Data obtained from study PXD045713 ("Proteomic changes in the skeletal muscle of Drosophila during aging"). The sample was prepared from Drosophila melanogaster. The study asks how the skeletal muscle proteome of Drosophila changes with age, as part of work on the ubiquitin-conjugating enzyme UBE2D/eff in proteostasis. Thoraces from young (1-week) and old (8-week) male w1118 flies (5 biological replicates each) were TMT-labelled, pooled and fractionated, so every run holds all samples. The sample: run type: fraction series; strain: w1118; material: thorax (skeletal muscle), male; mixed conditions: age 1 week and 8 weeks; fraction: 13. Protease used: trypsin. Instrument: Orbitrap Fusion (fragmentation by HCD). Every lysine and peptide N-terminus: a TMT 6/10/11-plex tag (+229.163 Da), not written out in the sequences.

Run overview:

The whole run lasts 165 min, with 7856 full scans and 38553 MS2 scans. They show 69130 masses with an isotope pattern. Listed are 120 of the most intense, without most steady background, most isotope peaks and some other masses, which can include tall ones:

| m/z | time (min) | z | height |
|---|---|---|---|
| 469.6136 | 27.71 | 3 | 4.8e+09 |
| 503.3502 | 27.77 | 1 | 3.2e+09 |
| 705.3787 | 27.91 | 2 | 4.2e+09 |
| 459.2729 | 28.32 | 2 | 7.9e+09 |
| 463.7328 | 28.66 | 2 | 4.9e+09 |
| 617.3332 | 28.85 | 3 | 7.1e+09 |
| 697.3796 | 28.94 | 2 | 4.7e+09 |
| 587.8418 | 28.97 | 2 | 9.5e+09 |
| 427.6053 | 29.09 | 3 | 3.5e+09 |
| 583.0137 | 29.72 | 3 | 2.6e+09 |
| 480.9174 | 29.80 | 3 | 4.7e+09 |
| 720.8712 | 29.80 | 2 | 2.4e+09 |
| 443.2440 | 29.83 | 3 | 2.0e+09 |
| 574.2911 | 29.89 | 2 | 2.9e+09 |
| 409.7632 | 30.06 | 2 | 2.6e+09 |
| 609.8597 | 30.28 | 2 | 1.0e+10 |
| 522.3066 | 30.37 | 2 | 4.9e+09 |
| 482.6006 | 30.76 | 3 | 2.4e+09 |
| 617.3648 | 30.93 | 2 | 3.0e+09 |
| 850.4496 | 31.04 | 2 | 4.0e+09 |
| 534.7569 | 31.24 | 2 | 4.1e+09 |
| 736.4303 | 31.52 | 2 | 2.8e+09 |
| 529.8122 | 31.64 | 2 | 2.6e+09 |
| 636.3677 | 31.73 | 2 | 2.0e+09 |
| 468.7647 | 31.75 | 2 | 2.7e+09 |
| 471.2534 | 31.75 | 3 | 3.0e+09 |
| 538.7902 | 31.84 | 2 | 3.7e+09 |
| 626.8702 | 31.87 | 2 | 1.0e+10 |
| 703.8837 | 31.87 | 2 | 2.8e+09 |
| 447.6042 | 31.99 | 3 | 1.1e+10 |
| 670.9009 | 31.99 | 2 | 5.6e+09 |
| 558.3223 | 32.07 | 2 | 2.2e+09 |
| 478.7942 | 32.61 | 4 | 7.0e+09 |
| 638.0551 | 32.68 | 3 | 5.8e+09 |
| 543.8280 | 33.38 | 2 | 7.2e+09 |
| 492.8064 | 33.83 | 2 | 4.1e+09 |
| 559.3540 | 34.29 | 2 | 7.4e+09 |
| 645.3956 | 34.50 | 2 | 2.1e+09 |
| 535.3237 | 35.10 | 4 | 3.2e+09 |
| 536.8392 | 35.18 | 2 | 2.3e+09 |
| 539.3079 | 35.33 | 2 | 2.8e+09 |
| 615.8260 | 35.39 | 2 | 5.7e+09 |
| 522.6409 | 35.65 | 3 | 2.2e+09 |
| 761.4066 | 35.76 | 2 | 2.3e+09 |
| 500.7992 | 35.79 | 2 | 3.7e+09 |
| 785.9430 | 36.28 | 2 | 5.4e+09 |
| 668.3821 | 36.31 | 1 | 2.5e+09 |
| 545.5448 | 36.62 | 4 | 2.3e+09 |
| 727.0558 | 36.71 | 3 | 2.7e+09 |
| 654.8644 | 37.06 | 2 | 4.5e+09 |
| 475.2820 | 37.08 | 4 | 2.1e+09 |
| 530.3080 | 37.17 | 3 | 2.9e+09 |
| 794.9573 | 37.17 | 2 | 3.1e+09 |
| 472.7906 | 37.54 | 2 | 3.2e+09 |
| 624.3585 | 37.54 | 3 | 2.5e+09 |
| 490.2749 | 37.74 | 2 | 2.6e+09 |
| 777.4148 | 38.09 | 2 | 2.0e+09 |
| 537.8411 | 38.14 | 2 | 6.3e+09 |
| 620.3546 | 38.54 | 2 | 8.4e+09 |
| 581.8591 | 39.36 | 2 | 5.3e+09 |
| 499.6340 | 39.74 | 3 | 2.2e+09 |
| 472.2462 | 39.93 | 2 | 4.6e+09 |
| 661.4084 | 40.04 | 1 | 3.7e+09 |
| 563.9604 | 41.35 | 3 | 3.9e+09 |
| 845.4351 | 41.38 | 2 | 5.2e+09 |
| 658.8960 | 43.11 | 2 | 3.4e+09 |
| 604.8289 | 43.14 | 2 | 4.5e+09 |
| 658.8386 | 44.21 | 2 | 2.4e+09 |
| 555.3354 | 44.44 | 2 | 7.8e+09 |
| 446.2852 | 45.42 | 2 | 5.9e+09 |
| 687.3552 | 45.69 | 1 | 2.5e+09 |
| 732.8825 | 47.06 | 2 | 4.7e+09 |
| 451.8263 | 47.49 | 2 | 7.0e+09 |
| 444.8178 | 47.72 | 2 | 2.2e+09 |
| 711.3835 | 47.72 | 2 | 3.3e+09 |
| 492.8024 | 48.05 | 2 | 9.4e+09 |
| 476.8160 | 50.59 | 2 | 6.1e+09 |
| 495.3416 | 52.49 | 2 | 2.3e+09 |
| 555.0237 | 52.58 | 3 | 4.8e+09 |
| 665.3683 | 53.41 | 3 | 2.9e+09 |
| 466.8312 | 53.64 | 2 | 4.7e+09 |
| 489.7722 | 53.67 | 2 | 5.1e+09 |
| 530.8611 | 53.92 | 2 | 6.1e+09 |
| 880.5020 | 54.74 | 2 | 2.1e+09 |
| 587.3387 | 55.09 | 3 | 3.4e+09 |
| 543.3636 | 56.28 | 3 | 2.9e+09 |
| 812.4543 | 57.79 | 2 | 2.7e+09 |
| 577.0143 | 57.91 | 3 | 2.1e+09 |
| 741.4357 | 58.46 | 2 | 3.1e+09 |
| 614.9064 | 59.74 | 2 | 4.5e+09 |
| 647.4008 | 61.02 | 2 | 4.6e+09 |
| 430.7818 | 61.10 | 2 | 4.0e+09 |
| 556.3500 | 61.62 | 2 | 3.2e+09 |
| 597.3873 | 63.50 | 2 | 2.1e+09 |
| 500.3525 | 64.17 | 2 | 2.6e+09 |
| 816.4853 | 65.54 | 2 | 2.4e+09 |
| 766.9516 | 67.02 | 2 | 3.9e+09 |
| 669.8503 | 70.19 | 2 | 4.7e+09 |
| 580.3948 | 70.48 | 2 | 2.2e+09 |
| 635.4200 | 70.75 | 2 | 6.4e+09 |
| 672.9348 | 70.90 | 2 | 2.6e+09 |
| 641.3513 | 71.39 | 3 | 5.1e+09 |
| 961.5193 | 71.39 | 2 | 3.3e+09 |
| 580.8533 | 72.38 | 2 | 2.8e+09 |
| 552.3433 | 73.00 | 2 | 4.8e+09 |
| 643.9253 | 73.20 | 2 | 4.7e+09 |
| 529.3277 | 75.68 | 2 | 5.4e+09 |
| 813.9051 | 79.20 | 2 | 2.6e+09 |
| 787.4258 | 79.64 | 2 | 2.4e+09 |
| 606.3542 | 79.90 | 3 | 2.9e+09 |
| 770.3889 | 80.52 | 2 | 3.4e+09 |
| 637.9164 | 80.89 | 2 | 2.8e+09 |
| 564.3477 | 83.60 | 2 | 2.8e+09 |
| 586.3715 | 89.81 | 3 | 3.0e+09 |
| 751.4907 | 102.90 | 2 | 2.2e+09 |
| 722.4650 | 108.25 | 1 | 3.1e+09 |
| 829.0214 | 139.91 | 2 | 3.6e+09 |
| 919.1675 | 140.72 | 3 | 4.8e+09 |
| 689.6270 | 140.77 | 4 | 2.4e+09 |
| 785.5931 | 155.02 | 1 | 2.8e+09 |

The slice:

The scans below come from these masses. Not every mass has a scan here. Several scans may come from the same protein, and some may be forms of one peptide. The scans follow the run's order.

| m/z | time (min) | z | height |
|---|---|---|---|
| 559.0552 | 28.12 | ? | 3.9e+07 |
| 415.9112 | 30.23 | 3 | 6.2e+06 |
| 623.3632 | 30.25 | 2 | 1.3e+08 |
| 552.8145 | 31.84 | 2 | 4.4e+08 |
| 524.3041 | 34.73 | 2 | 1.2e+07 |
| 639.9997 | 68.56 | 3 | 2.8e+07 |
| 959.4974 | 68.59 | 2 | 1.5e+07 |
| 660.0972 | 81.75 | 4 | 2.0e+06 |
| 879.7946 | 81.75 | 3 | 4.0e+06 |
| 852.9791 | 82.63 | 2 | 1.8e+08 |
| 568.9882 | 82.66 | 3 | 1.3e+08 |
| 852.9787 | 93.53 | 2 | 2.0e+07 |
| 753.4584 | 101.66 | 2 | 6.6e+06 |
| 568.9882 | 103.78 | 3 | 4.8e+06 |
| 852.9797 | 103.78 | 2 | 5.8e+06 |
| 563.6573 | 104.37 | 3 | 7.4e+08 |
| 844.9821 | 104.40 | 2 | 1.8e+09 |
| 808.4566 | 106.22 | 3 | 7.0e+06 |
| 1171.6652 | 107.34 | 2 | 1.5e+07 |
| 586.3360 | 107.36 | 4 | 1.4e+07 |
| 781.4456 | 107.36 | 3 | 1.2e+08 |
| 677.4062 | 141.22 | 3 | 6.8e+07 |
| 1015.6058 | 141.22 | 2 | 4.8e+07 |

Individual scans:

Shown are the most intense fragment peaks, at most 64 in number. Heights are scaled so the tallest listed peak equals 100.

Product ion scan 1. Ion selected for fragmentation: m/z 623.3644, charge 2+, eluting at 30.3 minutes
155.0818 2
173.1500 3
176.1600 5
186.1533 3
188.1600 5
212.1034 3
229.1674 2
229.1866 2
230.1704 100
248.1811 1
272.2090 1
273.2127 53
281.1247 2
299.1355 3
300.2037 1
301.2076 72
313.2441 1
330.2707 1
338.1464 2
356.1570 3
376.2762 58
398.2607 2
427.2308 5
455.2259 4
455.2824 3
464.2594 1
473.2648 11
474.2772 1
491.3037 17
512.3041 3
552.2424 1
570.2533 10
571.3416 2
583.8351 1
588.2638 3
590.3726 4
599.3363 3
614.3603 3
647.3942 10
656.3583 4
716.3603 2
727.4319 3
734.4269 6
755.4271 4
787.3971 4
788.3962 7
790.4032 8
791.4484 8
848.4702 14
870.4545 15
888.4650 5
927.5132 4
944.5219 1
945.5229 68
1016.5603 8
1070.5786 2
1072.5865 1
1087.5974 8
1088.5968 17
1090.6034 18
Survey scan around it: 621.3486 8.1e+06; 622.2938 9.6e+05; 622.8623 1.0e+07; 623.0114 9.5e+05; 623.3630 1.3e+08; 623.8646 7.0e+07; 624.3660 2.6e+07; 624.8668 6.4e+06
Rank 1: APGGSGVDK [99%]
Identified fragments: 376.2762 = y1, 491.3037 = y2, 590.3726 = y3, 647.3942 = y4, 734.4269 = y5, 791.4484 = y6, 848.4702 = y7, 945.5229 = y8, 473.2648 = y8++, 301.2076 = b1, 398.2607 = b2, 455.2824 = b3, 512.3041 = b4, 599.3363 = b5, 656.3583 = b6, 755.4271 = b7, 870.4545 = b8, 474.2772 = y2-NH3, 927.5132 = y8-H2O, 464.2594 = y8-H2O++, 273.2127 = a1, 571.3416 = a5, 727.4319 = a7, 614.3603 = precursor-H2O++, 155.0818 = internal PG, 212.1034 = internal PGG, 299.1355 = internal PGGS, 356.1570 = internal PGGSG, 455.2259 = internal PGGSGV, 230.1704 = intact tag

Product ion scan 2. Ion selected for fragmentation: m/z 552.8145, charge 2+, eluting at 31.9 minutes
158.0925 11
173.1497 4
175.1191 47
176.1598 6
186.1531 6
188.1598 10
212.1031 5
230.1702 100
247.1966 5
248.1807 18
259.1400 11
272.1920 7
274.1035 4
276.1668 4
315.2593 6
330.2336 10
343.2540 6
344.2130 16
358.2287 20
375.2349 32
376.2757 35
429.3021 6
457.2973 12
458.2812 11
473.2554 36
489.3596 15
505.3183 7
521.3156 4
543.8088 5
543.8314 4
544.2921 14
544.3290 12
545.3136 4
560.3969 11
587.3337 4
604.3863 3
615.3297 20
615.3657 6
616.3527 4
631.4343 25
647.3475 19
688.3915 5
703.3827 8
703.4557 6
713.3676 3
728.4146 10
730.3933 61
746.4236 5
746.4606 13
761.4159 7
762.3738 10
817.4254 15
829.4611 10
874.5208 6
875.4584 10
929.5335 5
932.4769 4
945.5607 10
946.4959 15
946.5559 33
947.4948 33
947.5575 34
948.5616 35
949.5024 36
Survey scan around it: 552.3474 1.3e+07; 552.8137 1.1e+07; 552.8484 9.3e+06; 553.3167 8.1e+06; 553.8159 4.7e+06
Rank 1: NLSADVTR [99%]
Identified fragments: 175.1191 = y1, 276.1668 = y2, 375.2349 = y3, 761.4159 = y7, 344.2130 = b1, 457.2973 = b2, 544.3290 = b3, 615.3657 = b4, 730.3933 = b5, 829.4611 = b6, 158.0925 = y1-NH3, 259.1400 = y2-NH3, 713.3676 = b5-NH3, 429.3021 = a2, 543.8088 = precursor-H2O++, 274.1035 = internal SAD, 230.1702 = intact tag

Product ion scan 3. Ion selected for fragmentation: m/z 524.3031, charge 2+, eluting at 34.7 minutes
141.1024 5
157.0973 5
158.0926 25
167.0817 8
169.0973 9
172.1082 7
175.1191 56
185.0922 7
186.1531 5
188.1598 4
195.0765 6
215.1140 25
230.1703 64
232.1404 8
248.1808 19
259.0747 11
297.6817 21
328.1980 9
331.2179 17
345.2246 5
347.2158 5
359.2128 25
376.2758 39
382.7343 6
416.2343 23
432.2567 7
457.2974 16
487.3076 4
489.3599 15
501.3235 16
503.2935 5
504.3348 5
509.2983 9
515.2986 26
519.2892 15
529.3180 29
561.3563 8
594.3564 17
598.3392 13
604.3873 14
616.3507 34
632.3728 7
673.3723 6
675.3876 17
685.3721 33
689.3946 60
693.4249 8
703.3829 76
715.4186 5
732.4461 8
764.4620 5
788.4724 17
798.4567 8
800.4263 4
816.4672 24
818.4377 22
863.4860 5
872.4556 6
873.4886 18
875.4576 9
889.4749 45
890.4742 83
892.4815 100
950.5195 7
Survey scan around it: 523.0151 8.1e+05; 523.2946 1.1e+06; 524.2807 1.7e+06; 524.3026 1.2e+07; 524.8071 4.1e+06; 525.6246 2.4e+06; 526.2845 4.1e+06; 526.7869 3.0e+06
Rank 1: EGISSLGR [99%]
Identified fragments: 175.1191 = y1, 232.1404 = y2, 345.2246 = y3, 432.2567 = y4, 519.2892 = y5, 632.3728 = y6, 689.3946 = y7, 359.2128 = b1, 416.2343 = b2, 529.3180 = b3, 616.3507 = b4, 703.3829 = b5, 816.4672 = b6, 873.4886 = b7, 158.0926 = y1-NH3, 215.1140 = y2-NH3, 328.1980 = y3-NH3, 598.3392 = b4-H2O, 685.3721 = b5-H2O, 798.4567 = b6-H2O, 331.2179 = a1, 501.3235 = a3, 675.3876 = a5, 788.4724 = a6, 515.2986 = precursor-H2O++, 230.1703 = intact tag

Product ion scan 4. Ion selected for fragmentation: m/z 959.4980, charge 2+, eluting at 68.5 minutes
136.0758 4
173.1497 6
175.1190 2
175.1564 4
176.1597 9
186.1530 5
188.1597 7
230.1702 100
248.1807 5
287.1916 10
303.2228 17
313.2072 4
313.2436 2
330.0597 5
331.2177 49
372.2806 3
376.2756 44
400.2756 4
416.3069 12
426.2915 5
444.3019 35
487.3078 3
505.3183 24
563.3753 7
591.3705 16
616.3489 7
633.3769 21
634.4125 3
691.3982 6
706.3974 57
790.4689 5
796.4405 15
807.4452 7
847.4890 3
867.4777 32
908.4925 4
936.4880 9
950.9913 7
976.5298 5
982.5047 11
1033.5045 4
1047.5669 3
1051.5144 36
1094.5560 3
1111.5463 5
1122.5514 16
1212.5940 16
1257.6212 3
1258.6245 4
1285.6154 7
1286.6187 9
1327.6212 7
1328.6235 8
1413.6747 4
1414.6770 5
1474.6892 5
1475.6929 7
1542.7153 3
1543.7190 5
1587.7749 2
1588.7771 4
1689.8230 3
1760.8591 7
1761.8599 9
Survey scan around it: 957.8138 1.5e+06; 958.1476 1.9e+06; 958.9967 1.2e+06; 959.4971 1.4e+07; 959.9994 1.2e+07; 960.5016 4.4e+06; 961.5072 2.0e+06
Rank 1: TLFDTEDAYQEK [99%]
Identified fragments: 376.2756 = y1, 505.3183 = y2, 633.3769 = y3, 796.4405 = y4, 867.4777 = y5, 982.5047 = y6, 1111.5463 = y7, 1212.5940 = y8, 1327.6212 = y9, 1474.6892 = y10, 1587.7749 = y11, 331.2177 = b1, 444.3019 = b2, 591.3705 = b3, 706.3974 = b4, 807.4452 = b5, 936.4880 = b6, 1051.5144 = b7, 1122.5514 = b8, 1285.6154 = b9, 1413.6747 = b10, 1542.7153 = b11, 487.3078 = y2-H2O, 616.3489 = y3-NH3, 426.2915 = b2-H2O, 1033.5045 = b7-H2O, 303.2228 = a1, 416.3069 = a2, 563.3753 = a3, 908.4925 = a6, 1094.5560 = a8, 1257.6212 = a9, 950.9913 = precursor-NH3++, 136.0758 = imm(Y), 230.1702 = intact tag, 1258.6245 = a9 iso1, 1286.6187 = b9 iso1, 1328.6235 = y9 iso1, 1414.6770 = b10 iso1, 1475.6929 = y10 iso1, 1543.7190 = b11 iso1, 1588.7771 = y11 iso1

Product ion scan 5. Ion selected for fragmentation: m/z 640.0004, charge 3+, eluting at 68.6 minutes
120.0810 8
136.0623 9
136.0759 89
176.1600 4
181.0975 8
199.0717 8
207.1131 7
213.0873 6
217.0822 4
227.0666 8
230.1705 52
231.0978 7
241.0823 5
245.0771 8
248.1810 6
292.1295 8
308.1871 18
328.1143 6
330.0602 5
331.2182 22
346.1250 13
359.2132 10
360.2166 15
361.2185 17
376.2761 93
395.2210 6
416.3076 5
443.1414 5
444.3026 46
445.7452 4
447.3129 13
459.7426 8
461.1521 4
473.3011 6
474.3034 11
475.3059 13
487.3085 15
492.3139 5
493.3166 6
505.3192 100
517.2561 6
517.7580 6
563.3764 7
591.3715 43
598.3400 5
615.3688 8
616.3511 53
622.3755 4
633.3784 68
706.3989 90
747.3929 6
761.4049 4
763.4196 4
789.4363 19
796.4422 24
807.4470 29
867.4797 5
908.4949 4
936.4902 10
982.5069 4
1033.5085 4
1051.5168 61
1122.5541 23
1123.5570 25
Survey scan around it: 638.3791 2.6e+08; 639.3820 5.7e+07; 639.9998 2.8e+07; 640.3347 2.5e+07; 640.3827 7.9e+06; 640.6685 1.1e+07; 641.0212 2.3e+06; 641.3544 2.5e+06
The same neutral mass as scan 4, at another charge and at about the same time. The peaks in common include scan 4's b7, b8, y1, y2, y3, y4, y5 and y6.
Rank 1: TLFDTEDAYQEK [99%]
Identified fragments: 376.2761 = y1, 505.3192 = y2, 633.3784 = y3, 796.4422 = y4, 867.4797 = y5, 982.5069 = y6, 331.2182 = b1, 444.3026 = b2, 591.3715 = b3, 706.3989 = b4, 807.4470 = b5, 936.4902 = b6, 1051.5168 = b7, 1122.5541 = b8, 487.3085 = y2-H2O, 615.3688 = y3-H2O, 616.3511 = y3-NH3, 308.1871 = y3-H2O++, 789.4363 = b5-H2O, 1033.5085 = b7-H2O, 416.3076 = a2, 563.3764 = a3, 908.4949 = a6, 199.0717 = internal DT-H2O, 213.0873 = internal TE-H2O, 217.0822 = internal DT, 227.0666 = internal ED-H2O, 231.0978 = internal TE, 245.0771 = internal ED, 292.1295 = internal YQ, 328.1143 = internal DTE-H2O, 346.1250 = internal DTE, 461.1521 = internal DTED, 120.0810 = imm(F), 136.0759 = imm(Y), 230.1705 = intact tag, 1123.5570 = b8 iso1

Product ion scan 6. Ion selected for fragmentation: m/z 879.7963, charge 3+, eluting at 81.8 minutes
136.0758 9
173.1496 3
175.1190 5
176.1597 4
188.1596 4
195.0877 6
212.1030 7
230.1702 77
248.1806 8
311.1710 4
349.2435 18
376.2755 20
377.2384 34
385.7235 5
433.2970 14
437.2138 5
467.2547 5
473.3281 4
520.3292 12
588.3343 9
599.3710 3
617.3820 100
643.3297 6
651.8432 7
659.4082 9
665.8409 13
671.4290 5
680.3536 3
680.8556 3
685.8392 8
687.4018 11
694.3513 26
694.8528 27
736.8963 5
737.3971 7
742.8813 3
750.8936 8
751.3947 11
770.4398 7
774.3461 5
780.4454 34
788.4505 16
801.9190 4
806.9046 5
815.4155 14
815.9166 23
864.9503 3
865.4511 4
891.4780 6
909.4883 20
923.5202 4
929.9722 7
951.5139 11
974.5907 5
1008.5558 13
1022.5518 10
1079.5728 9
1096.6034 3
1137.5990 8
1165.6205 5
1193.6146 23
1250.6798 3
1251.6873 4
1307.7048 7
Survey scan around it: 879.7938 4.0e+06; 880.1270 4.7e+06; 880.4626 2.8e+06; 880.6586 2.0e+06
Rank 1: FPNVTYAGNHGLEVEYPSGK [99%]
Identified fragments: 376.2755 = y1, 433.2970 = y2, 520.3292 = y3, 617.3820 = y4, 780.4454 = y5, 909.4883 = y6, 1008.5558 = y7, 1137.5990 = y8, 1250.6798 = y9, 1307.7048 = y10, 377.2384 = b1, 588.3343 = b3, 687.4018 = b4, 788.4505 = b5, 951.5139 = b6, 1022.5518 = b7, 1079.5728 = b8, 1193.6146 = b9, 665.8409 = b10++, 694.3513 = b11++, 750.8936 = b12++, 815.4155 = b13++, 864.9503 = b14++, 599.3710 = y4-H2O, 891.4780 = y6-H2O, 770.4398 = b5-H2O, 685.8392 = b11-NH3++, 806.9046 = b13-NH3++, 349.2435 = a1, 659.4082 = a4, 923.5202 = a6, 1165.6205 = a9, 195.0877 = internal HG, 212.1030 = internal PN, 311.1710 = internal PNV, 437.2138 = internal HGLE, 136.0758 = imm(Y), 230.1702 = intact tag, 694.8528 = b11++ iso1, 751.3947 = b12++ iso1, 815.9166 = b13++ iso1, 865.4511 = b14++ iso1, 1251.6873 = y9 iso1

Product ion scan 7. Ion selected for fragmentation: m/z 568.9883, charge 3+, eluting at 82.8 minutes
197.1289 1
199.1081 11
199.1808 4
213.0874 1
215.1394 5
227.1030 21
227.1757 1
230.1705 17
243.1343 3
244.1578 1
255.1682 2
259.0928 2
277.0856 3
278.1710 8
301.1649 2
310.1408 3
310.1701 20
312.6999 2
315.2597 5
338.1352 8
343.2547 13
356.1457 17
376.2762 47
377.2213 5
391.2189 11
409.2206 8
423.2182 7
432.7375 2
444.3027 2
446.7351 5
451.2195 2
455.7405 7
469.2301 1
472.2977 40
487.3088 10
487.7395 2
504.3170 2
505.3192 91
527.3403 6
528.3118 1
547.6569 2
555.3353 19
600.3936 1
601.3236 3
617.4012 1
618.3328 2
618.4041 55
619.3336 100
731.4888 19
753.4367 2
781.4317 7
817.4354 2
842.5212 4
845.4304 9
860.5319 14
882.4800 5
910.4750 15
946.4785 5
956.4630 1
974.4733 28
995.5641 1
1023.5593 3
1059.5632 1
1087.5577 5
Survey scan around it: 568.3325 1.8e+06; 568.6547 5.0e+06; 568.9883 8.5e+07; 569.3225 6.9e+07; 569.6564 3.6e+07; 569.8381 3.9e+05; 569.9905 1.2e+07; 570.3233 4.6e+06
Rank 1: IEM[Oxidation]PEELLEK [99%]
Identified fragments: 376.2762 = y1, 505.3192 = y2, 618.4041 = y3, 731.4888 = y4, 860.5319 = y5, 343.2547 = b1, 472.2977 = b2, 619.3336 = b3, 845.4304 = b5, 974.4733 = b6, 1087.5577 = b7, 487.3088 = y2-H2O, 244.1578 = y2-H2O++, 600.3936 = y3-H2O, 842.5212 = y5-H2O, 555.3353 = b3-CH4SO, 601.3236 = b3-H2O, 781.4317 = b5-CH4SO, 910.4750 = b6-CH4SO, 956.4630 = b6-H2O, 1023.5593 = b7-CH4SO, 315.2597 = a1, 444.3027 = a2, 817.4354 = a5, 946.4785 = a6, 1059.5632 = a7, 547.6569 = precursor-CH4SO+++, 199.1081 = internal PE-CO, 199.1808 = internal LL-CO, 215.1394 = internal EL-CO, 227.1030 = internal PE, 227.1757 = internal LL, 243.1343 = internal EL, 259.0928 = internal EE, 277.0856 = internal EM[Oxidation], 338.1352 = internal PEE-H2O, 356.1457 = internal PEE, 469.2301 = internal PEEL, 230.1705 = intact tag

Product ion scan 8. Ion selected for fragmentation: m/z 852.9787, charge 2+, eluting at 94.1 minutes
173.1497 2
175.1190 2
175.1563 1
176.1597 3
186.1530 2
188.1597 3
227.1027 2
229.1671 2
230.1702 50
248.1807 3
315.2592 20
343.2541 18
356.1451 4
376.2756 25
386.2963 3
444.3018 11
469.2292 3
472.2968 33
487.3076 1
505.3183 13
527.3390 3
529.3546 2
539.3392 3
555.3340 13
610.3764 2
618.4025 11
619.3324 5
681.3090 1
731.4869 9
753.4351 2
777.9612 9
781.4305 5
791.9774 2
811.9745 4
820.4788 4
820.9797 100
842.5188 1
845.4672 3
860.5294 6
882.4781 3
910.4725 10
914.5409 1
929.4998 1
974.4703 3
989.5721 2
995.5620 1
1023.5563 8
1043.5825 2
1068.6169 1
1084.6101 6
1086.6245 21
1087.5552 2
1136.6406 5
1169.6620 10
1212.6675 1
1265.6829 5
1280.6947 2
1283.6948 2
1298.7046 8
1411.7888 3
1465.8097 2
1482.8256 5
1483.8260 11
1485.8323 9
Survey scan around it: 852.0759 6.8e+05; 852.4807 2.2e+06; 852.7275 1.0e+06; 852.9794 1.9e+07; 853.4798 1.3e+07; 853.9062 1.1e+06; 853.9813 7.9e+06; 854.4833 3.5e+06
The same neutral mass as scan 7, at another charge, but 11 min later. The peaks in common include scan 7's b3, b6, b7, y1, y2, y3, y4 and y5.
Rank 1: IEM[Oxidation]PEELLEK [99%]
Identified fragments: 376.2756 = y1, 505.3183 = y2, 618.4025 = y3, 731.4869 = y4, 860.5294 = y5, 989.5721 = y6, 1086.6245 = y7, 343.2541 = b1, 472.2968 = b2, 619.3324 = b3, 974.4703 = b6, 1087.5552 = b7, 487.3076 = y2-H2O, 842.5188 = y5-H2O, 1068.6169 = y7-H2O, 1169.6620 = y8-CH4SO, 1298.7046 = y9-CH4SO, 555.3340 = b3-CH4SO, 781.4305 = b5-CH4SO, 910.4725 = b6-CH4SO, 1023.5563 = b7-CH4SO, 1136.6406 = b8-CH4SO, 1265.6829 = b9-CH4SO, 315.2592 = a1, 444.3018 = a2, 820.9797 = precursor-CH4SO++, 356.1451 = internal PEE, 469.2292 = internal PEEL, 230.1702 = intact tag

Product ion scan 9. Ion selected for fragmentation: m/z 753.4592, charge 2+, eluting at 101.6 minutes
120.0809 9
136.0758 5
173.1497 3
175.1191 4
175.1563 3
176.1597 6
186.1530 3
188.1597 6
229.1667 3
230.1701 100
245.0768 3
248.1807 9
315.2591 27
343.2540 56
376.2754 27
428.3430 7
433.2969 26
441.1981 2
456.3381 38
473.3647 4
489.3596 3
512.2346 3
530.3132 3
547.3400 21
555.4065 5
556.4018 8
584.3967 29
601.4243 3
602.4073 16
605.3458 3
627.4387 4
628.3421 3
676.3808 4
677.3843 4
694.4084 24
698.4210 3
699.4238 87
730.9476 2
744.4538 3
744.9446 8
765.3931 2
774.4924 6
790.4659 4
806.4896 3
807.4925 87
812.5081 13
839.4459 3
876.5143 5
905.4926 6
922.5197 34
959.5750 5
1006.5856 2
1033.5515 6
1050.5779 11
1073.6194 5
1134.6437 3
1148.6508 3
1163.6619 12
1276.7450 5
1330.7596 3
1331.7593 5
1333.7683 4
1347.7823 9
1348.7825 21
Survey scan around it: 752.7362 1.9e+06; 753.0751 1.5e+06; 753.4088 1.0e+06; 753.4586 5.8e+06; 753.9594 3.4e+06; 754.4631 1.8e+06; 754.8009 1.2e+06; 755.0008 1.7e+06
Rank 1: LLQDLFNGK [99%]
Identified fragments: 376.2754 = y1, 433.2969 = y2, 547.3400 = y3, 694.4084 = y4, 807.4925 = y5, 922.5197 = y6, 1050.5779 = y7, 1163.6619 = y8, 343.2540 = b1, 456.3381 = b2, 584.3967 = b3, 699.4238 = b4, 812.5081 = b5, 959.5750 = b6, 1073.6194 = b7, 530.3132 = y3-NH3, 677.3843 = y4-NH3, 790.4659 = y5-NH3, 905.4926 = y6-NH3, 1033.5515 = y7-NH3, 315.2591 = a1, 428.3430 = a2, 556.4018 = a3, 744.4538 = precursor-H2O++, 744.9446 = precursor-NH3++, 120.0809 = imm(F), 230.1701 = intact tag
Likely also present: LLVFSTDAGFHYAGDGK [z=3] - 555.4065 = b3, 605.3458 = y4, 676.3808 = y5, 839.4459 = y6

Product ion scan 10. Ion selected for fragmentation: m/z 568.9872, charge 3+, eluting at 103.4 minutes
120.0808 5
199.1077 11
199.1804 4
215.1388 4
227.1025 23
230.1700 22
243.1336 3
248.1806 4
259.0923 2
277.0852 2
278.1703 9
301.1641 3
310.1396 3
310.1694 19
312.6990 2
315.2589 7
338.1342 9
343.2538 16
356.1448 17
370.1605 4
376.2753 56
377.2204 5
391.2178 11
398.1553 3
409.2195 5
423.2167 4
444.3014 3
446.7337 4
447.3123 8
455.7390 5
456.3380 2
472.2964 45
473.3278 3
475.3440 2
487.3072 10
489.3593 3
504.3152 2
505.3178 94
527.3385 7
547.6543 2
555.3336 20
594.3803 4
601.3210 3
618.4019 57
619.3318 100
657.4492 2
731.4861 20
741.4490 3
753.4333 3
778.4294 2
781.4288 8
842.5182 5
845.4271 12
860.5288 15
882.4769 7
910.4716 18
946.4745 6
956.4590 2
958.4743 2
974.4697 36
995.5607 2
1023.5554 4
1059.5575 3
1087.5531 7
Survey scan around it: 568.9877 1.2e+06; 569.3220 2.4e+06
The same neutral mass as scan 8, at another charge, but 9 min later. Recurring here: scan 8's b3, b6, b7, y1, y2, y3, y4 and y5.
Rank 1: IEM[Oxidation]PEELLEK [99%]
Identified fragments: 376.2753 = y1, 505.3178 = y2, 618.4019 = y3, 731.4861 = y4, 860.5288 = y5, 343.2538 = b1, 472.2964 = b2, 619.3318 = b3, 845.4271 = b5, 974.4697 = b6, 1087.5531 = b7, 487.3072 = y2-H2O, 842.5182 = y5-H2O, 555.3336 = b3-CH4SO, 601.3210 = b3-H2O, 781.4288 = b5-CH4SO, 910.4716 = b6-CH4SO, 956.4590 = b6-H2O, 1023.5554 = b7-CH4SO, 315.2589 = a1, 444.3014 = a2, 946.4745 = a6, 1059.5575 = a7, 547.6543 = precursor-CH4SO+++, 199.1077 = internal PE-CO, 215.1388 = internal EL-CO, 227.1025 = internal PE, 243.1336 = internal EL, 259.0923 = internal EE, 277.0852 = internal EM[Oxidation], 338.1342 = internal PEE-H2O, 356.1448 = internal PEE, 230.1700 = intact tag

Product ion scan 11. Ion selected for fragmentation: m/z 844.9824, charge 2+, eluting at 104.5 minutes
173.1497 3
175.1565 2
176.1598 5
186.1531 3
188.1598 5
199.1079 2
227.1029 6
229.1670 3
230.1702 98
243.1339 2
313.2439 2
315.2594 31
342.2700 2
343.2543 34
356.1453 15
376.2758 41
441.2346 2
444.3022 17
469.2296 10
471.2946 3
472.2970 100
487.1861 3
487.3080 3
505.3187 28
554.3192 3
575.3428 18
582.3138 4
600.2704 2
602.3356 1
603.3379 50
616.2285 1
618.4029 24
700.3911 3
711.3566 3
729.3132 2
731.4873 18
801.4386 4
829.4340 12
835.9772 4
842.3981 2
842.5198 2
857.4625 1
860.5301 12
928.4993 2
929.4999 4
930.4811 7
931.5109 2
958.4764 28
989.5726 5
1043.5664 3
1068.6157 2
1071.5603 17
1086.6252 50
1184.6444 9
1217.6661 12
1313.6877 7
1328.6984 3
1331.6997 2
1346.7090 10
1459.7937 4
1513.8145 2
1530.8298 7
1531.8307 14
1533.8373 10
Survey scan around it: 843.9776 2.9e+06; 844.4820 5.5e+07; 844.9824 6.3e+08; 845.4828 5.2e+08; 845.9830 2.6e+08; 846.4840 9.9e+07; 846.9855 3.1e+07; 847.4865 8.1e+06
Compared with scan 10, this peptide measures about 15.99 Da lighter. Recurring here: that scan's b1, b2, y1, y2, y3, y4 and y5. Shifted by that mass: that scan's b3 to 603.3379, b5 to 829.4340, b6 to 958.4764, b7 to 1071.5603.
Rank 1: IEMPEELLEK [99%]
Identified fragments: 376.2758 = y1, 505.3187 = y2, 618.4029 = y3, 731.4873 = y4, 860.5301 = y5, 989.5726 = y6, 1086.6252 = y7, 1217.6661 = y8, 1346.7090 = y9, 343.2543 = b1, 472.2970 = b2, 603.3379 = b3, 700.3911 = b4, 829.4340 = b5, 958.4764 = b6, 1071.5603 = b7, 1184.6444 = b8, 1313.6877 = b9, 487.3080 = y2-H2O, 842.5198 = y5-H2O, 1068.6157 = y7-H2O, 1328.6984 = y9-H2O, 315.2594 = a1, 444.3022 = a2, 575.3428 = a3, 801.4386 = a5, 930.4811 = a6, 1043.5664 = a7, 835.9772 = precursor-H2O++, 199.1079 = internal PE-CO, 227.1029 = internal PE, 243.1339 = internal EL, 356.1453 = internal PEE, 469.2296 = internal PEEL, 487.1861 = internal EMPE, 582.3138 = internal PEELL, 711.3566 = internal PEELLE, 230.1702 = intact tag

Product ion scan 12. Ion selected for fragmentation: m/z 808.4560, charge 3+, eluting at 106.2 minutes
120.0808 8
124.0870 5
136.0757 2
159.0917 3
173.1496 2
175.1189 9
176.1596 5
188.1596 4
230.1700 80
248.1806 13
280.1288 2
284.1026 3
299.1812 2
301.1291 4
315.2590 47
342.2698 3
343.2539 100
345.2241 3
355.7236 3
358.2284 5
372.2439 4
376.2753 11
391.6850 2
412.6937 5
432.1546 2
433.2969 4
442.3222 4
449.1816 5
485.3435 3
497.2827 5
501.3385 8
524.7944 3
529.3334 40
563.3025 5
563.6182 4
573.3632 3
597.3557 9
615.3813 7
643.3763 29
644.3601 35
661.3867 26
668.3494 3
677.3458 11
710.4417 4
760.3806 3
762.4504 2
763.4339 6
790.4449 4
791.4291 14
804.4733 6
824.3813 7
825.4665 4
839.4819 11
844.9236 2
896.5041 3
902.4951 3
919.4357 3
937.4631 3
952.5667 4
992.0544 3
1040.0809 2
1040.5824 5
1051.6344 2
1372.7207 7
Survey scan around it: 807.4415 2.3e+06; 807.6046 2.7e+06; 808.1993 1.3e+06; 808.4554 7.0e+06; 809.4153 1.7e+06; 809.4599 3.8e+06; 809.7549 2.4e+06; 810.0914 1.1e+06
Rank 1: AAPQLEIVPLDENPPLPPQR [90%]
Identified fragments: 175.1189 = y1, 497.2827 = y4, 804.4733 = y7, 1372.7207 = y12, 372.2439 = b2, 597.3557 = b4, 710.4417 = b5, 839.4819 = b6, 952.5667 = b7, 1051.6344 = b8, 230.1700 = intact tag

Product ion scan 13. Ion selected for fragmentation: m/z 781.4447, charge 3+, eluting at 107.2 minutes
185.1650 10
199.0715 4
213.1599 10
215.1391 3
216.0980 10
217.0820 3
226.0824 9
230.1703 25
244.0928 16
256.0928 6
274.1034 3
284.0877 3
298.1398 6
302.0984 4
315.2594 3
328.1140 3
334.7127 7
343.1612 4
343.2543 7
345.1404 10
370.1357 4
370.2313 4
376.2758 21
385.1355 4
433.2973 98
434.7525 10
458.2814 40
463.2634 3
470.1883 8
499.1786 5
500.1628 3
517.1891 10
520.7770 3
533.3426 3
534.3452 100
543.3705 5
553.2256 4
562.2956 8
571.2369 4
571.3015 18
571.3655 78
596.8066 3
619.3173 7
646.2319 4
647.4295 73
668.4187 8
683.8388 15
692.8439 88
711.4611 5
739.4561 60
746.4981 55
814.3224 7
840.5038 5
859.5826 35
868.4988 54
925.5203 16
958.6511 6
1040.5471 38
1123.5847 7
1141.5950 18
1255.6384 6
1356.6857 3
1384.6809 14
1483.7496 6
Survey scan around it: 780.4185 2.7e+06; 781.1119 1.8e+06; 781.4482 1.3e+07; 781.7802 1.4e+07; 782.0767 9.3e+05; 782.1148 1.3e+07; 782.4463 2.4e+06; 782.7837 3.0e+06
Rank 1: IDLPAEGDTNEVIVITGK [99%]
Identified fragments: 376.2758 = y1, 433.2973 = y2, 534.3452 = y3, 647.4295 = y4, 746.4981 = y5, 859.5826 = y6, 958.6511 = y7, 343.2543 = b1, 458.2814 = b2, 571.3655 = b3, 668.4187 = b4, 739.4561 = b5, 868.4988 = b6, 925.5203 = b7, 1040.5471 = b8, 1141.5950 = b9, 1255.6384 = b10, 1384.6809 = b11, 1483.7496 = b12, 1123.5847 = b9-H2O, 315.2594 = a1, 543.3705 = a3, 711.4611 = a5, 840.5038 = a6, 1356.6857 = a11, 185.1650 = internal VI-CO, 199.0715 = internal DT-H2O, 213.1599 = internal VI, 215.1391 = internal IT, 216.0980 = internal TN, 217.0820 = internal DT, 226.0824 = internal NE-H2O, 244.0928 = internal NE, 256.0928 = internal GDT-H2O, 274.1034 = internal GDT, 284.0877 = internal EGD-H2O, 298.1398 = internal PAE, 302.0984 = internal EGD, 343.1612 = internal NEV, 345.1404 = internal TNE, 470.1883 = internal PAEGD, 571.2369 = internal PAEGDT, 230.1703 = intact tag

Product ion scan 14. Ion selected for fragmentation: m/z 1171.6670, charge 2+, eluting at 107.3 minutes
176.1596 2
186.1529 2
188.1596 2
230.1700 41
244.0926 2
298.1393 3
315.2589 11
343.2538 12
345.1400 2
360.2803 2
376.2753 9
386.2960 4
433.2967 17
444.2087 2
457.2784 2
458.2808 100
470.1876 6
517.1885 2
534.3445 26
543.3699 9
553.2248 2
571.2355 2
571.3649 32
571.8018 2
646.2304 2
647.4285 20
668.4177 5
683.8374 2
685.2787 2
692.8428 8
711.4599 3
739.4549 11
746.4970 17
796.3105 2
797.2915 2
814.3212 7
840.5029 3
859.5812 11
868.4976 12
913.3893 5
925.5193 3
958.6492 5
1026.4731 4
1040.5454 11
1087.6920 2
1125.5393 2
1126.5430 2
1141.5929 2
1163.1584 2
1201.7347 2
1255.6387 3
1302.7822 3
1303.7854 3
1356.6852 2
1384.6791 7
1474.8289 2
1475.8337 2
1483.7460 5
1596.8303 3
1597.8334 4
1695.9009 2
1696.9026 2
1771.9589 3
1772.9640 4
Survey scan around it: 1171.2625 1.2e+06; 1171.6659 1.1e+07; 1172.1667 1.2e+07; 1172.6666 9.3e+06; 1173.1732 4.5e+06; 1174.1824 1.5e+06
The same neutral mass as scan 13, in a different charge state and at about the same time. Shared peaks include that scan's b12, y1, y2, y3, y4, y5, y6 and y7.
Rank 1: IDLPAEGDTNEVIVITGK [99%]
Identified fragments: 376.2753 = y1, 433.2967 = y2, 534.3445 = y3, 647.4285 = y4, 746.4970 = y5, 859.5812 = y6, 958.6492 = y7, 1087.6920 = y8, 1201.7347 = y9, 1302.7822 = y10, 1474.8289 = y12, 1771.9589 = y15, 343.2538 = b1, 458.2808 = b2, 571.3649 = b3, 668.4177 = b4, 739.4549 = b5, 868.4976 = b6, 925.5193 = b7, 1040.5454 = b8, 1141.5929 = b9, 1255.6387 = b10, 1384.6791 = b11, 1483.7460 = b12, 1596.8303 = b13, 1695.9009 = b14, 315.2589 = a1, 543.3699 = a3, 711.4599 = a5, 840.5029 = a6, 1356.6852 = a11, 1163.1584 = precursor-NH3++, 244.0926 = internal NE, 298.1393 = internal PAE, 345.1400 = internal TNE, 444.2087 = internal TNEV, 470.1876 = internal PAEGD, 571.2355 = internal PAEGDT, 230.1700 = intact tag, 1303.7854 = y10 iso1, 1475.8337 = y12 iso1, 1597.8334 = b13 iso1, 1696.9026 = b14 iso1, 1772.9640 = y15 iso1

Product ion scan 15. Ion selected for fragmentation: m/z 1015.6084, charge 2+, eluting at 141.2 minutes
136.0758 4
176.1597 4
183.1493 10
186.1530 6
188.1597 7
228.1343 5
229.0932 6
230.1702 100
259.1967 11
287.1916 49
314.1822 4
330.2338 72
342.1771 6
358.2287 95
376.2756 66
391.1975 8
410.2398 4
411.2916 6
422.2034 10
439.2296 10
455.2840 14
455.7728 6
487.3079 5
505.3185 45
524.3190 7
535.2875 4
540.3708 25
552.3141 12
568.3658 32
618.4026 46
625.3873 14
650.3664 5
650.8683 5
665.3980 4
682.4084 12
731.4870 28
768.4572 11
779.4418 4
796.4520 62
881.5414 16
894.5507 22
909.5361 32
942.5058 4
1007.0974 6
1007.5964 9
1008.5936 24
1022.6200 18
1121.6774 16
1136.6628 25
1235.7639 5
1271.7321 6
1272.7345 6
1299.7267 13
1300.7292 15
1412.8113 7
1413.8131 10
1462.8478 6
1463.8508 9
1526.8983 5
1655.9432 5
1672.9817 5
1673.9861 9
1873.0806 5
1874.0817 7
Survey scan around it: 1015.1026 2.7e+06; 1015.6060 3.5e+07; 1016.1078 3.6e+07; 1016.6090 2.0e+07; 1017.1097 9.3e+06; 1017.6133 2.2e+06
Rank 1: GAPIGGNILNYLLEK [99%]
Identified fragments: 376.2756 = y1, 505.3185 = y2, 618.4026 = y3, 731.4870 = y4, 894.5507 = y5, 1008.5936 = y6, 1121.6774 = y7, 1462.8478 = y11, 1672.9817 = y13, 287.1916 = b1, 358.2287 = b2, 455.2840 = b3, 568.3658 = b4, 625.3873 = b5, 682.4084 = b6, 796.4520 = b7, 909.5361 = b8, 1022.6200 = b9, 1136.6628 = b10, 1299.7267 = b11, 1412.8113 = b12, 487.3079 = y2-H2O, 1655.9432 = y13-NH3, 259.1967 = a1, 330.2338 = a2, 540.3708 = a4, 768.4572 = a7, 881.5414 = a8, 1271.7321 = a11, 1007.0974 = precursor-NH3++, 228.1343 = internal NI, 229.0932 = internal GGN, 342.1771 = internal IGGN, 391.1975 = internal LNY, 439.2296 = internal PIGGN, 552.3141 = internal PIGGNI, 136.0758 = imm(Y), 230.1702 = intact tag, 1007.5964 = precursor-NH3++ iso1, 1272.7345 = a11 iso1, 1300.7292 = b11 iso1, 1413.8131 = b12 iso1, 1463.8508 = y11 iso1, 1673.9861 = y13 iso1

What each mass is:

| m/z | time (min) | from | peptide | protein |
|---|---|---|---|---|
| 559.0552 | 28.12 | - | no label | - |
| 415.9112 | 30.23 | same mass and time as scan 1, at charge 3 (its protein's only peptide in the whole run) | APGGSGVDK | RpS10b (rests on one peptide) |
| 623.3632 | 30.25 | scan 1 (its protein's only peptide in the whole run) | APGGSGVDK | RpS10b (rests on one peptide) |
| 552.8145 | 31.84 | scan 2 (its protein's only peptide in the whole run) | NLSADVTR | EG:100G10.1 (rests on one peptide) |
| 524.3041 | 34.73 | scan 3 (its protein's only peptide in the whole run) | EGISSLGR | ple (rests on one peptide) |
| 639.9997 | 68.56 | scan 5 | TLFDTEDAYQEK | Myo61F |
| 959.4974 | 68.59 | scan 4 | TLFDTEDAYQEK | Myo61F |
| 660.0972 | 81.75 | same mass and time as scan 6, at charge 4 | FPNVTYAGNHGLEVEYPSGK | Tppl |
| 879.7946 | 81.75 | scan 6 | FPNVTYAGNHGLEVEYPSGK | Tppl |
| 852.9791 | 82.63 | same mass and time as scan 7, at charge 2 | IEM[Oxidation]PEELLEK | Tppl |
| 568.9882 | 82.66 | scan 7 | IEM[Oxidation]PEELLEK | Tppl |
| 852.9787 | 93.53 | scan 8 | IEM[Oxidation]PEELLEK | Tppl |
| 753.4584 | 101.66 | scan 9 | LLQDLFNGK | Hsc70-4 |
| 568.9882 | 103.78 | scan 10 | IEM[Oxidation]PEELLEK | Tppl |
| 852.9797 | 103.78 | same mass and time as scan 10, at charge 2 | IEM[Oxidation]PEELLEK | Tppl |
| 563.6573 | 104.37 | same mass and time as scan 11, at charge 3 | IEMPEELLEK | Tppl |
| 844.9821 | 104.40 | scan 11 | IEMPEELLEK | Tppl |
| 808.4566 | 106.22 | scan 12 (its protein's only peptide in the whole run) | AAPQLEIVPLDENPPLPPQR | CG11583 (rests on one peptide) |
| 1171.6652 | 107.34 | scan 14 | IDLPAEGDTNEVIVITGK | Dp1 |
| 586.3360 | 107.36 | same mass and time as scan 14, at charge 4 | IDLPAEGDTNEVIVITGK | Dp1 |
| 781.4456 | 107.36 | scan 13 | IDLPAEGDTNEVIVITGK | Dp1 |
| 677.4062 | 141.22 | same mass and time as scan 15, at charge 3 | GAPIGGNILNYLLEK | Myo61F |
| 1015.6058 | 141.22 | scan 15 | GAPIGGNILNYLLEK | Myo61F |

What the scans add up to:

- Scans 4, 5 and 15: 2 peptides of Unconventional myosin IC (Myo61F, Q23979). These scans cover residues 184-198 and 694-705 of its 1035 residues.
- Scans 6, 7, 8, 10 and 11: 2 peptides of Trehalose 6-phosphate phosphatase (Tppl, Q9VM18). These scans cover residues 87-106 and 110-119 of its 276 residues.